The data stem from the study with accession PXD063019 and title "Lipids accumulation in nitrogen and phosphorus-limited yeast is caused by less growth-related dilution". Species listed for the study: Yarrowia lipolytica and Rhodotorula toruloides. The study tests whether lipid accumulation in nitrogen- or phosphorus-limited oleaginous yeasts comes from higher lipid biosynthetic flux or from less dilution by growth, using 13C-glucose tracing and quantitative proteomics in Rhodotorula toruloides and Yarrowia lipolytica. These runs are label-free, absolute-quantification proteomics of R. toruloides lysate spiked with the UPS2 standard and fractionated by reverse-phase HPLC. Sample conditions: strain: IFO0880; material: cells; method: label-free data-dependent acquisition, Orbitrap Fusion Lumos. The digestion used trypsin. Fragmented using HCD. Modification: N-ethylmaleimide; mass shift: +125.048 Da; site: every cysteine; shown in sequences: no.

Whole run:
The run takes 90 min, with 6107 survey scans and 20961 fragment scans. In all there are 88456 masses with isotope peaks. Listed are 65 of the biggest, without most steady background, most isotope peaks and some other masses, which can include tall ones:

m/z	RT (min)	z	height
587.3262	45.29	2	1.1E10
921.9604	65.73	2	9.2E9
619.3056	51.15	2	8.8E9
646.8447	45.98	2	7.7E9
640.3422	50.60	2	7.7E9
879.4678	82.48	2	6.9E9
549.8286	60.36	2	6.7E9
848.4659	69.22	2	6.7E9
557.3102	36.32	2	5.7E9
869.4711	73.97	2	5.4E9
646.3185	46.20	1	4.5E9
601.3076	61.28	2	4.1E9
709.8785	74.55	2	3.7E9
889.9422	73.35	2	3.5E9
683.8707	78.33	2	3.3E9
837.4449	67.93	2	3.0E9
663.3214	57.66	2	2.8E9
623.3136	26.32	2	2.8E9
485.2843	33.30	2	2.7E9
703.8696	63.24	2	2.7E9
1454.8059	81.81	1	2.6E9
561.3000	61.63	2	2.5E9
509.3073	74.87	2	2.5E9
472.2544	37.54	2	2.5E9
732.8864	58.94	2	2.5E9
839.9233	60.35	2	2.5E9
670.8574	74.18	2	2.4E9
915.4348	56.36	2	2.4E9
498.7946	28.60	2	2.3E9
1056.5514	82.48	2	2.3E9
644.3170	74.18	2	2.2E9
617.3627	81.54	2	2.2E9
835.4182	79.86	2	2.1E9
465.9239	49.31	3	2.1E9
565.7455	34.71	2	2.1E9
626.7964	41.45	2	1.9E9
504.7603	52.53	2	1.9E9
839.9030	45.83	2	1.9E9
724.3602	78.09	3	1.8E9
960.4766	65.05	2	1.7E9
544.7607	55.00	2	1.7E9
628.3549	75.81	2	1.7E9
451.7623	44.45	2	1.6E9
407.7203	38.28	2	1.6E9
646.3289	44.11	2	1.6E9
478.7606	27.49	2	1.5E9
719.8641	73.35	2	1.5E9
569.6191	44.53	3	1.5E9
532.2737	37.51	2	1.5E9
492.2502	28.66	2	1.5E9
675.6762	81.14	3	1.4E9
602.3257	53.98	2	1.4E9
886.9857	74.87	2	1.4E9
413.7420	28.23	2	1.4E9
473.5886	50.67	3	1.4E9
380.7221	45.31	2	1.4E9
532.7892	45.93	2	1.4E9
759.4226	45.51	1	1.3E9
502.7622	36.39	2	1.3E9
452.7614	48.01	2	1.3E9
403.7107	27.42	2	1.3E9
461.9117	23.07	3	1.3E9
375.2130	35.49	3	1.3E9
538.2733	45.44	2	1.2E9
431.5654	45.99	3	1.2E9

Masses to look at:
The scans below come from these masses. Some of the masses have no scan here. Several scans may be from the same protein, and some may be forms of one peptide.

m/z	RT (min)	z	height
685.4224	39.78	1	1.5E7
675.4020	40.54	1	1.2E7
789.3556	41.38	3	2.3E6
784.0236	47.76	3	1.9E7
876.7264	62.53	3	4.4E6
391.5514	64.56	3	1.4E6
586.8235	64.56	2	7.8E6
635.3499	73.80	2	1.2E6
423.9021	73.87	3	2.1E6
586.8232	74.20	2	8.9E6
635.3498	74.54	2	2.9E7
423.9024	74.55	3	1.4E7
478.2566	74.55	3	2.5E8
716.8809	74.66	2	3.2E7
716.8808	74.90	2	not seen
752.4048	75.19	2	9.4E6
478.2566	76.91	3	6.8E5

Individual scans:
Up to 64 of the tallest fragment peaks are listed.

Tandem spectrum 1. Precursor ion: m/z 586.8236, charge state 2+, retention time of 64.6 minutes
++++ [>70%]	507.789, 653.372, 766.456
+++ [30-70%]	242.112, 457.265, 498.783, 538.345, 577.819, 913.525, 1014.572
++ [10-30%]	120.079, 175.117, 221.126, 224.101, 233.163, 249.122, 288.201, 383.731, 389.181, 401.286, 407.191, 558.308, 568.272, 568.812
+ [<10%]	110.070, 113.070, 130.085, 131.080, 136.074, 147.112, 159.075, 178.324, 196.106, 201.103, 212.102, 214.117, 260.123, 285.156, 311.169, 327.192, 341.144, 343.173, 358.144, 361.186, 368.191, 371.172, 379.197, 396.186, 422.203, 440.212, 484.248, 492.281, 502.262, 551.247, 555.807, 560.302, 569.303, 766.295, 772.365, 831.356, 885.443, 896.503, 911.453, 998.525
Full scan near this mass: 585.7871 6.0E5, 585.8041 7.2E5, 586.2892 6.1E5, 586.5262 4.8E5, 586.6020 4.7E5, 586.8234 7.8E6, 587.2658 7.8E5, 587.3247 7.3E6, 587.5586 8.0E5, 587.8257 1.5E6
Explained peaks:
175.12	y1
288.20	y2
401.29	y3
538.35	y4
653.37	y5
327.19	y5²⁺
766.46	y6
383.73	y6²⁺
913.53	y7
457.27	y7²⁺
1014.57	y8
507.79	y8²⁺
558.31	y9²⁺
159.08	b2
260.12	b3
407.19	b4
772.37	b7
885.44	b8
998.53	b9
896.50	y7-NH3
498.78	y8-H2O²⁺
242.11	b3-H2O
389.18	b4-H2O
502.26	b5-H2O
131.08	a2
379.20	a4
577.82	precursor-H2O²⁺
221.13	internal TF-CO
249.12	internal TF
110.07	immonium H
120.08	immonium F
Peptide matches: {"GTTFIDHLLR": "85%", "GTTFIDHILR": "10%"}
The sequence fits with Ile and with Leu.
Source protein: ATP-citrate synthase (FGENESH: predicted gene_11.31, A0A0K3CJ29)

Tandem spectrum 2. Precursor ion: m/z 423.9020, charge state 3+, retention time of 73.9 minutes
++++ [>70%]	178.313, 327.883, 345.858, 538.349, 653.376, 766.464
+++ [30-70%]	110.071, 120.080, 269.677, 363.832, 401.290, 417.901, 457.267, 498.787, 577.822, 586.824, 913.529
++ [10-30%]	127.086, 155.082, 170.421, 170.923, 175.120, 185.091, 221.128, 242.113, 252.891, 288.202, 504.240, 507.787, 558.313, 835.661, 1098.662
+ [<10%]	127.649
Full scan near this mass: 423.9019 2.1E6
Compared with scan 1, this peptide measures about 97.05 Da heavier. The peaks in common include that scan's y3, y4, y5, y6, y7, y7²⁺, y8²⁺ and y9²⁺. Moved by the same mass: that scan's b4 to 504.24 (b5 here).
Explained peaks:
175.12	y1
288.20	y2
401.29	y3
538.35	y4
269.68	y4²⁺
653.38	y5
766.46	y6
913.53	y7
457.27	y7²⁺
507.79	y8²⁺
558.31	y9²⁺
586.82	y10²⁺
155.08	b2
504.24	b5
498.79	y8-H2O²⁺
577.82	y10-H2O²⁺
127.09	a2
417.90	precursor-H2O³⁺
110.07	immonium H
120.08	immonium F
Peptide matches: {"PGTTFIDHLLR": "85%", "PGTTFIDHILR": "10%"}
The sequence fits with Ile and with Leu.
Source protein: ATP-citrate synthase (FGENESH: predicted gene_11.31, A0A0K3CJ29)

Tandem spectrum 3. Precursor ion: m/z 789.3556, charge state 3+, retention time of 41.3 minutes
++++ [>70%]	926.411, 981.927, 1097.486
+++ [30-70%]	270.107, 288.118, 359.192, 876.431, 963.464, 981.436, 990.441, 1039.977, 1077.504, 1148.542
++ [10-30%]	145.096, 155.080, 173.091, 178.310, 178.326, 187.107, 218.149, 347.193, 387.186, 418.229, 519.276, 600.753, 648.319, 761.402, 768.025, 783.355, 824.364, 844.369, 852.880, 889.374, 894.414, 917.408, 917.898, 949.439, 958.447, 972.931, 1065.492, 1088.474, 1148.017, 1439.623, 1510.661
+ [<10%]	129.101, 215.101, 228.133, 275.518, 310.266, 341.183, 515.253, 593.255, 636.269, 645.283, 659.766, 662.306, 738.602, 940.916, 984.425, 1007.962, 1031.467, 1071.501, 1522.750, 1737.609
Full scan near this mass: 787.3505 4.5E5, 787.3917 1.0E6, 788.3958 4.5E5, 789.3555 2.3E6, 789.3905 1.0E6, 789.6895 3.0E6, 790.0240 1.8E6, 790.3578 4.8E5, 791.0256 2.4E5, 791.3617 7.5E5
Explained peaks:
218.15	y2
347.19	y3
418.23	y4
519.28	y5
648.32	y6
761.40	y7
876.43	y8
963.46	y9
1077.50	y10
1148.54	y11
1439.62	y14
1510.66	y15
824.36	y16²⁺
852.88	y17²⁺
926.41	y18²⁺
990.44	y19²⁺
1039.98	y20²⁺
1097.49	y21²⁺
1148.02	y22²⁺
173.09	b2
288.12	b3
387.19	b4
515.25	b5
662.31	b6
645.28	b13²⁺
129.10	y1-H2O
844.37	y17-NH3²⁺
894.41	y18-CH4SO²⁺
917.41	y18-H2O²⁺
917.90	y18-NH3²⁺
958.45	y19-CH4SO²⁺
981.44	y19-H2O²⁺
981.93	y19-NH3²⁺
1031.47	y20-NH3²⁺
1065.49	y21-CH4SO²⁺
1088.47	y21-H2O²⁺
155.08	b2-H2O
270.11	b3-H2O
600.75	b12-H2O²⁺
636.27	b13-H2O²⁺
145.10	a2
359.19	a4
768.03	precursor-CH4SO³⁺
783.36	precursor-H2O³⁺
187.11	internal DV-CO
215.10	internal DV
228.13	internal VQ
Peptide matches: {"ATDVQFGHAGSM(ox)ANSDLETAEAK": "99%"}
Source protein: ATP-citrate synthase (FGENESH: predicted gene_11.31, A0A0K3CJ29)

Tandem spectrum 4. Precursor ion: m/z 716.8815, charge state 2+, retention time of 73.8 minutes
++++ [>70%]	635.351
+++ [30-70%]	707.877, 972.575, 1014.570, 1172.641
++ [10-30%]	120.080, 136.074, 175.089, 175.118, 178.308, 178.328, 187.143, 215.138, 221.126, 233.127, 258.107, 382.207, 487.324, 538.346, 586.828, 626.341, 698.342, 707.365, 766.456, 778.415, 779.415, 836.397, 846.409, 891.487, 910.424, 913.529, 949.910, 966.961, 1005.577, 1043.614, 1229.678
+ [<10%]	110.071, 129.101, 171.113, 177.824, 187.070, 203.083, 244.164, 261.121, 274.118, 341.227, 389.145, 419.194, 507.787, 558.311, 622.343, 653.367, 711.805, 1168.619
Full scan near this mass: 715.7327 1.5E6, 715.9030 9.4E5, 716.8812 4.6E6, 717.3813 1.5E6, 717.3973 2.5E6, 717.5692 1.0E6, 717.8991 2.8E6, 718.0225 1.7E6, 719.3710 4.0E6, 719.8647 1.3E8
Against scan 2, this peptide measures about 163.06 Da heavier. Shared peaks include that scan's y1, y4, y5, y6, y7, y8²⁺, y9²⁺ and y10²⁺.
Explained peaks:
175.12	y1
538.35	y4
653.37	y5
766.46	y6
913.53	y7
1014.57	y8
507.79	y8²⁺
558.31	y9²⁺
1172.64	y10
586.83	y10²⁺
635.35	y11²⁺
261.12	b2
419.19	b4
626.34	y11-H2O²⁺
233.13	a2
707.88	precursor-H2O²⁺
110.07	immonium H
120.08	immonium F
136.07	immonium Y
Peptide matches: {"YPGTTFIDHLLR": "95%"}
Source protein: ATP-citrate synthase (FGENESH: predicted gene_11.31, A0A0K3CJ29)

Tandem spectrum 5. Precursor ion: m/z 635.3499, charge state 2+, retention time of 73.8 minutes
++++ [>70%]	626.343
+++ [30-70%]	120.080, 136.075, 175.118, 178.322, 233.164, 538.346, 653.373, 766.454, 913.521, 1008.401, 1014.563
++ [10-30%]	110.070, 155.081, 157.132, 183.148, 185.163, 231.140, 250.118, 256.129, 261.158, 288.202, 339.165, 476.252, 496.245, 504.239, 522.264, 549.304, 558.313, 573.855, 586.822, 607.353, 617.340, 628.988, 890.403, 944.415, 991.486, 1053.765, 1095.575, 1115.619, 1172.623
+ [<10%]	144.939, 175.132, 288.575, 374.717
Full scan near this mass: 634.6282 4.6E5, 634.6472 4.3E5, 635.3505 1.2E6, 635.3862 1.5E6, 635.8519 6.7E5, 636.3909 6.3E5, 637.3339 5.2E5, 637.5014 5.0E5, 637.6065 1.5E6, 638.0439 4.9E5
Same neutral mass as scan 2, in a different charge state and at about the same time. The peaks in common include that scan's y1, y2, y4, y5, y6, y7, y9²⁺ and y10²⁺.
Explained peaks:
175.12	y1
288.20	y2
538.35	y4
653.37	y5
766.45	y6
913.52	y7
1014.56	y8
1115.62	y9
558.31	y9²⁺
1172.62	y10
586.82	y10²⁺
155.08	b2
256.13	b3
504.24	b5
1095.58	b10
549.30	y9-H2O²⁺
339.17	b4-H2O
476.25	a5
626.34	precursor-H2O²⁺
233.16	internal FI-CO
261.16	internal FI
110.07	immonium H
120.08	immonium F
Peptide matches: {"PGTTFIDHLLR": "85%", "PGTTFIDHILR": "10%"}
The sequence fits with Ile and with Leu.
Source protein: ATP-citrate synthase (FGENESH: predicted gene_11.31, A0A0K3CJ29)

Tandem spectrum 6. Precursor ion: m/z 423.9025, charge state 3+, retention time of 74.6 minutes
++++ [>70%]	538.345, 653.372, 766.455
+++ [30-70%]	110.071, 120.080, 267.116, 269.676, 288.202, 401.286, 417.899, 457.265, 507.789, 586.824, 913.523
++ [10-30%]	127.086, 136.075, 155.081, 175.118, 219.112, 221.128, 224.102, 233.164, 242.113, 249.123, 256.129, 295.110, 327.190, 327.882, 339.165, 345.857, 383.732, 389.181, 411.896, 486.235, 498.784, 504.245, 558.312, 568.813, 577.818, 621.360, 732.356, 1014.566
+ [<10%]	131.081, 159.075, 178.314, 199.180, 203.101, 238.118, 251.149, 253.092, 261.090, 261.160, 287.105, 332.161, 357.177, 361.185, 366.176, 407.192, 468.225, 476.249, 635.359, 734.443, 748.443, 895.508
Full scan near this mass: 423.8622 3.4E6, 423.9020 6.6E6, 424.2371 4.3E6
Same neutral mass as scan 5, at another charge. Shared peaks include that scan's y2, y4, y5, y6, y7, y8, y9²⁺ and y10²⁺.
Explained peaks:
175.12	y1
288.20	y2
401.29	y3
538.35	y4
269.68	y4²⁺
653.37	y5
327.19	y5²⁺
766.46	y6
383.73	y6²⁺
913.52	y7
457.27	y7²⁺
1014.57	y8
507.79	y8²⁺
558.31	y9²⁺
586.82	y10²⁺
155.08	b2
256.13	b3
357.18	b4
504.25	b5
732.36	b7
261.16	y4-NH3²⁺
635.36	y5-H2O
748.44	y6-H2O
895.51	y7-H2O
498.78	y8-H2O²⁺
577.82	y10-H2O²⁺
238.12	b3-H2O
339.17	b4-H2O
486.24	b5-H2O
127.09	a2
476.25	a5
417.90	precursor-H2O³⁺
131.08	internal GT-CO
159.08	internal GT
203.10	internal TT
221.13	internal TF-CO
249.12	internal TF
251.15	internal HL
253.09	internal DH
366.18	internal IDH
407.19	internal GTTF
110.07	immonium H
120.08	immonium F
Peptide matches: {"PGTTFIDHLLR": "85%", "PGTTFIDHILR": "10%"}
The sequence fits with Ile and with Leu.
Source protein: ATP-citrate synthase (FGENESH: predicted gene_11.31, A0A0K3CJ29)

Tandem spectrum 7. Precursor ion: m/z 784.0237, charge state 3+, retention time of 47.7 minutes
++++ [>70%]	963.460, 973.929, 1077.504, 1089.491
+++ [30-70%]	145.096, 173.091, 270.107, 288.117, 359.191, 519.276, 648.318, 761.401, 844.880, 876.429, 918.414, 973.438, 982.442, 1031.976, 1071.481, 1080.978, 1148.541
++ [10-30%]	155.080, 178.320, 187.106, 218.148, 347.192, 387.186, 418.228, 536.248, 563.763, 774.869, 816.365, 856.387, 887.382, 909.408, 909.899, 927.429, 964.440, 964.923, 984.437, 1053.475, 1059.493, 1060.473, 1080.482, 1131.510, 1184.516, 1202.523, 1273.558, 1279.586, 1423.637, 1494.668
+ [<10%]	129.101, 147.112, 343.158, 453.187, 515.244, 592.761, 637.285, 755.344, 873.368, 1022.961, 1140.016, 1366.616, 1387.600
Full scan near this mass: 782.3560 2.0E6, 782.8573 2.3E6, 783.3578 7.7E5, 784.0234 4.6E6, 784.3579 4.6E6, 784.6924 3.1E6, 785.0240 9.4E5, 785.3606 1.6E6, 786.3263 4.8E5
Compared with scan 3, the neutral mass is about 16.00 Da lighter. Recurring here: scan 3's y4, y5, y6, y7, y8, y9, y10 and y11. Shifted by that mass, divided by the ion's charge: that scan's b13²⁺ to 637.29, y14 to 1423.64, y15 to 1494.67, y16²⁺ to 816.37, y17²⁺ to 844.88.
Explained peaks:
147.11	y1
218.15	y2
347.19	y3
418.23	y4
519.28	y5
648.32	y6
761.40	y7
876.43	y8
963.46	y9
1077.50	y10
1148.54	y11
1279.59	y12
1366.62	y13
1423.64	y14
1494.67	y15
816.37	y16²⁺
844.88	y17²⁺
918.41	y18²⁺
982.44	y19²⁺
1031.98	y20²⁺
1089.49	y21²⁺
1140.02	y22²⁺
173.09	b2
288.12	b3
387.19	b4
515.24	b5
856.39	b8
927.43	b9
1071.48	b11
536.25	b11²⁺
1202.52	b12
1273.56	b13
637.29	b13²⁺
1387.60	b14
129.10	y1-H2O
1059.49	y10-H2O
1060.47	y10-NH3
1131.51	y11-NH3
909.90	y18-NH3²⁺
973.44	y19-H2O²⁺
973.93	y19-NH3²⁺
1022.96	y20-H2O²⁺
1080.48	y21-H2O²⁺
1080.98	y21-NH3²⁺
155.08	b2-H2O
270.11	b3-H2O
1053.48	b11-H2O
1184.52	b12-H2O
592.76	b12-H2O²⁺
145.10	a2
359.19	a4
343.16	internal DVQ
Peptide matches: {"ATDVQFGHAGSMANSDLETAEAK": "99%"}
Source protein: ATP-citrate synthase (FGENESH: predicted gene_11.31, A0A0K3CJ29)

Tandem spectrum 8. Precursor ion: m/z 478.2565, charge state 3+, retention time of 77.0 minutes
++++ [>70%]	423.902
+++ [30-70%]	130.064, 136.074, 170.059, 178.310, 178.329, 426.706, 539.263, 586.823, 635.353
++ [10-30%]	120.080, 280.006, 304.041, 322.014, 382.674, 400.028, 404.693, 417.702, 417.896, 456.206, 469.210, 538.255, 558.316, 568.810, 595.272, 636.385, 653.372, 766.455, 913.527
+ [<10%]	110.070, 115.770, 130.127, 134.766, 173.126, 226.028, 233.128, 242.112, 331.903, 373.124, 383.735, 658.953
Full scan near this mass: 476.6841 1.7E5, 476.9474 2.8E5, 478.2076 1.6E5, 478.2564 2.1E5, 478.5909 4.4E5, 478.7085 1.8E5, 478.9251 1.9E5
Same neutral mass as scan 4, in a different charge state, but 3 min later. The peaks in common include scan 4's y5, y6, y7, y9²⁺, y10²⁺ and y11²⁺.
Explained peaks:
653.37	y5
766.46	y6
383.74	y6²⁺
913.53	y7
558.32	y9²⁺
586.82	y10²⁺
635.35	y11²⁺
423.90	y11³⁺
233.13	a2
110.07	immonium H
120.08	immonium F
136.07	immonium Y
Peptide matches: {"YPGTTFIDHLLR": "95%"}
Source protein: ATP-citrate synthase (FGENESH: predicted gene_11.31, A0A0K3CJ29)

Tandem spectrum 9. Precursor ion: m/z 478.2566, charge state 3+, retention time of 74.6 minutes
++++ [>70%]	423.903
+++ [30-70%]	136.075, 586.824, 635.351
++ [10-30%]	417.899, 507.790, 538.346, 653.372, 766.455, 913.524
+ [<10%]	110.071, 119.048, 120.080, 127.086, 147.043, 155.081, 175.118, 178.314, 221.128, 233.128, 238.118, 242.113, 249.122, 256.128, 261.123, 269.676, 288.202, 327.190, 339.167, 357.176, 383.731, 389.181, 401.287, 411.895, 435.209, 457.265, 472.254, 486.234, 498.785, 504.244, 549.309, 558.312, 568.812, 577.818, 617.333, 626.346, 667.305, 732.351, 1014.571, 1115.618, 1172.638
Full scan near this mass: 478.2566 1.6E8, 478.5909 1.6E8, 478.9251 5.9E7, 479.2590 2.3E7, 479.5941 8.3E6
The same precursor as scan 8, but 2 min earlier. Recurring here: that scan's y5, y6, y6²⁺, y7, y9²⁺, y10²⁺, y11²⁺ and y11³⁺.
Explained peaks:
175.12	y1
288.20	y2
401.29	y3
538.35	y4
269.68	y4²⁺
653.37	y5
327.19	y5²⁺
766.46	y6
383.73	y6²⁺
913.52	y7
457.27	y7²⁺
1014.57	y8
507.79	y8²⁺
1115.62	y9
558.31	y9²⁺
1172.64	y10
586.82	y10²⁺
635.35	y11²⁺
423.90	y11³⁺
261.12	b2
667.31	b6
498.79	y8-H2O²⁺
549.31	y9-H2O²⁺
577.82	y10-H2O²⁺
626.35	y11-H2O²⁺
233.13	a2
472.25	precursor-H2O³⁺
127.09	internal PG-CO
155.08	internal PG
221.13	internal TF-CO
238.12	internal PGT-H2O
249.12	internal TF
256.13	internal PGT
357.18	internal PGTT
504.24	internal PGTTF
617.33	internal PGTTFI
110.07	immonium H
120.08	immonium F
136.08	immonium Y
Peptide matches: {"YPGTTFIDHLLR": "95%"}
Source protein: ATP-citrate synthase (FGENESH: predicted gene_11.31, A0A0K3CJ29)

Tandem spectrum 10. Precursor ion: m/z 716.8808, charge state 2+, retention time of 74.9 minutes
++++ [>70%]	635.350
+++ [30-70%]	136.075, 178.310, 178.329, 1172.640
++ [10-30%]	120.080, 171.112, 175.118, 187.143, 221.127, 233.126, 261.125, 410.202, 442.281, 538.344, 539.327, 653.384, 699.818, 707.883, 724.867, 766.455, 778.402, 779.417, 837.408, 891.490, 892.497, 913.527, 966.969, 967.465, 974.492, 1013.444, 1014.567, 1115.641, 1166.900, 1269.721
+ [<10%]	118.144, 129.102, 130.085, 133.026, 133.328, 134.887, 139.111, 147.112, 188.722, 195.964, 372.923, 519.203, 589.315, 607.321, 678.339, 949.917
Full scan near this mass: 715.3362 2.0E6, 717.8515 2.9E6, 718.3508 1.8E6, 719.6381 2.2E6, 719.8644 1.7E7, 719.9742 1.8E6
The same neutral mass as scan 8, at another charge, but 2 min earlier. Recurring here: that scan's y5, y6, y7 and y11²⁺.
Explained peaks:
175.12	y1
538.34	y4
653.38	y5
766.46	y6
913.53	y7
1014.57	y8
1115.64	y9
1172.64	y10
635.35	y11²⁺
261.13	b2
233.13	a2
707.88	precursor-H2O²⁺
120.08	immonium F
136.08	immonium Y
Peptide matches: {"YPGTTFIDHLLR": "95%"}
Source protein: ATP-citrate synthase (FGENESH: predicted gene_11.31, A0A0K3CJ29)

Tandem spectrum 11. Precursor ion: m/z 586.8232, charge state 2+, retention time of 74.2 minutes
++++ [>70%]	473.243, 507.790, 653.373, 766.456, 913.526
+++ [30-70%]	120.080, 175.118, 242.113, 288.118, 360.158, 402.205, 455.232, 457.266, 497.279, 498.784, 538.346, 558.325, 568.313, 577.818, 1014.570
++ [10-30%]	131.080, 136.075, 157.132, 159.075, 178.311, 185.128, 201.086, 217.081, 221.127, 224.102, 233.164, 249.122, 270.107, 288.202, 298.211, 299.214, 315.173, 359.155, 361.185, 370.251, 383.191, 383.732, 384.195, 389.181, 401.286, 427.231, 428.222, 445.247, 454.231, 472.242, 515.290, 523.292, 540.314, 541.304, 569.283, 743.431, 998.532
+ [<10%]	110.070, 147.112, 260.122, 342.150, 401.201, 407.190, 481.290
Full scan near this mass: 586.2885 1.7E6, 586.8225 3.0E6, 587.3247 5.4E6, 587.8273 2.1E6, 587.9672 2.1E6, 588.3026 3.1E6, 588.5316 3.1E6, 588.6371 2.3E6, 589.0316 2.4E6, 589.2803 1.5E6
The same precursor as scan 1, but 10 min later. Shared peaks include that scan's y4, y5, y6, y6²⁺, y7, y7²⁺, y8 and y8²⁺.
Explained peaks:
175.12	y1
288.20	y2
401.29	y3
538.35	y4
653.37	y5
766.46	y6
383.73	y6²⁺
913.53	y7
457.27	y7²⁺
1014.57	y8
507.79	y8²⁺
159.08	b2
260.12	b3
407.19	b4
998.53	b9
498.78	y8-H2O²⁺
242.11	b3-H2O
389.18	b4-H2O
131.08	a2
577.82	precursor-H2O²⁺
221.13	internal TF-CO
249.12	internal TF
110.07	immonium H
120.08	immonium F
Peptide matches: {"GTTFIDHLLR": "85%", "GTTFIDHILR": "10%"}
The sequence fits with Ile and with Leu.
Source protein: ATP-citrate synthase (FGENESH: predicted gene_11.31, A0A0K3CJ29)

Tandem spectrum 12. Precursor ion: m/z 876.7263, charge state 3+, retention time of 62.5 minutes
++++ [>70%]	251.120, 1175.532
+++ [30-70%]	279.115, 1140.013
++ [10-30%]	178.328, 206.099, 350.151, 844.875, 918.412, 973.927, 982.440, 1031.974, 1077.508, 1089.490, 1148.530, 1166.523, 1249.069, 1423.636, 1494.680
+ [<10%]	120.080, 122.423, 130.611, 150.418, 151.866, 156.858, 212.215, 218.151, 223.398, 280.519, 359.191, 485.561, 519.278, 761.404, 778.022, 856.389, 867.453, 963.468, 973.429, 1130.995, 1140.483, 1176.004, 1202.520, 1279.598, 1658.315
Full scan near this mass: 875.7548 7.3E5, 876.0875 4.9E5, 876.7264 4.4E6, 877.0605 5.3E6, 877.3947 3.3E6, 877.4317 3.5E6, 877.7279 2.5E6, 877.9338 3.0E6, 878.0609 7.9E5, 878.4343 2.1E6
Relative to scan 7, the neutral mass is about 278.11 Da heavier. The peaks in common include that scan's y14, y15, y17²⁺, y18²⁺, y19²⁺, y20²⁺, y21²⁺ and y22²⁺.
Explained peaks:
218.15	y2
519.28	y5
761.40	y7
963.47	y9
1077.51	y10
1148.53	y11
1279.60	y12
1423.64	y14
1494.68	y15
844.88	y17²⁺
918.41	y18²⁺
982.44	y19²⁺
1031.97	y20²⁺
1089.49	y21²⁺
1140.01	y22²⁺
1175.53	y23²⁺
1249.07	y24²⁺
279.12	b2
350.15	b3
973.43	y19-H2O²⁺
973.93	y19-NH3²⁺
1131.00	y22-H2O²⁺
1166.52	y23-H2O²⁺
251.12	a2
120.08	immonium F
Peptide matches: {"MFATDVQFGHAGSMANSDLETAEAK": "99%"}
Source protein: ATP-citrate synthase (FGENESH: predicted gene_11.31, A0A0K3CJ29)

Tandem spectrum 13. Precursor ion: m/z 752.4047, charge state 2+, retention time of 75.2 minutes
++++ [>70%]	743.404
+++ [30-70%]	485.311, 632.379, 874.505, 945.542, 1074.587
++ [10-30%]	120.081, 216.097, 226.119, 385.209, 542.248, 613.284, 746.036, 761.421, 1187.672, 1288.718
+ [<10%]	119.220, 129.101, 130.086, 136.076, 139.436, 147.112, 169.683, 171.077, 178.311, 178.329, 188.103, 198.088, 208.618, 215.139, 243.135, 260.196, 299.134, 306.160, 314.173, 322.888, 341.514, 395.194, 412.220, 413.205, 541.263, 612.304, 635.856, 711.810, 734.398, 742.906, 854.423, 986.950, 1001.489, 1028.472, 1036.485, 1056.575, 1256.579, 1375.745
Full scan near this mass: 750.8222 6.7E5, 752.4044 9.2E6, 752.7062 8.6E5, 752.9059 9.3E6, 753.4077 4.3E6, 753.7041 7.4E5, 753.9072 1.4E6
Explained peaks:
147.11	y1
260.20	y2
485.31	y4
632.38	y5
761.42	y6
874.51	y7
945.54	y8
1074.59	y9
1187.67	y10
1288.72	y11
1375.75	y12
216.10	b2
743.40	b7
129.10	y1-H2O
130.09	y1-NH3
1056.58	y9-H2O
635.86	y11-H2O²⁺
198.09	b2-H2O
299.13	b3-H2O
412.22	b4-H2O
413.21	b4-NH3
541.26	b5-H2O
542.25	b5-NH3
612.30	b6-H2O
613.28	b6-NH3
854.42	b8-H2O
1001.49	b9-H2O
188.10	a2
215.14	internal TL
226.12	internal PQ
243.14	internal LE
314.17	internal LEA
120.08	immonium F
Peptide matches: {"QSTLEALEFPQIK": "99%"}
Source protein: ATP-citrate synthase (FGENESH: predicted gene_11.31, A0A0K3CJ29)

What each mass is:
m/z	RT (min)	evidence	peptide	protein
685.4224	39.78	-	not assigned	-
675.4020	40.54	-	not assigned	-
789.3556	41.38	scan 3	ATDVQFGHAGSM(ox)ANSDLETAEAK	ATP-citrate synthase (A0A0K3CJ29)
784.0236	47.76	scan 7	ATDVQFGHAGSMANSDLETAEAK	ATP-citrate synthase (A0A0K3CJ29)
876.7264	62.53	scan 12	MFATDVQFGHAGSMANSDLETAEAK	ATP-citrate synthase (A0A0K3CJ29)
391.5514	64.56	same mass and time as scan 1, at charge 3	GTTFIDHLLR	ATP-citrate synthase (A0A0K3CJ29)
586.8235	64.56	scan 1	GTTFIDHLLR	ATP-citrate synthase (A0A0K3CJ29)
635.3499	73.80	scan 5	PGTTFIDHLLR	ATP-citrate synthase (A0A0K3CJ29)
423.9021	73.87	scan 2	PGTTFIDHLLR	ATP-citrate synthase (A0A0K3CJ29)
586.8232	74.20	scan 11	GTTFIDHLLR	ATP-citrate synthase (A0A0K3CJ29)
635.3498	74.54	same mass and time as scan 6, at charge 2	PGTTFIDHLLR	ATP-citrate synthase (A0A0K3CJ29)
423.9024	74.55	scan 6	PGTTFIDHLLR	ATP-citrate synthase (A0A0K3CJ29)
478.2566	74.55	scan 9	YPGTTFIDHLLR	ATP-citrate synthase (A0A0K3CJ29)
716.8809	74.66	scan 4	YPGTTFIDHLLR	ATP-citrate synthase (A0A0K3CJ29)
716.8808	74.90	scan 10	YPGTTFIDHLLR	ATP-citrate synthase (A0A0K3CJ29)
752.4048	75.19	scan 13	QSTLEALEFPQIK	ATP-citrate synthase (A0A0K3CJ29)
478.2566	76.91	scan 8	YPGTTFIDHLLR	ATP-citrate synthase (A0A0K3CJ29)

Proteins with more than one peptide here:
- Scans 1, 2, 3, 4, 5, 6, 7, 8, 9, 10, 11, 12 and 13: 6 peptides of ATP-citrate synthase (FGENESH: predicted gene_11.31, A0A0K3CJ29). These scans cover residues 630-642, 742-753 and 801-825 of its 1157 residues.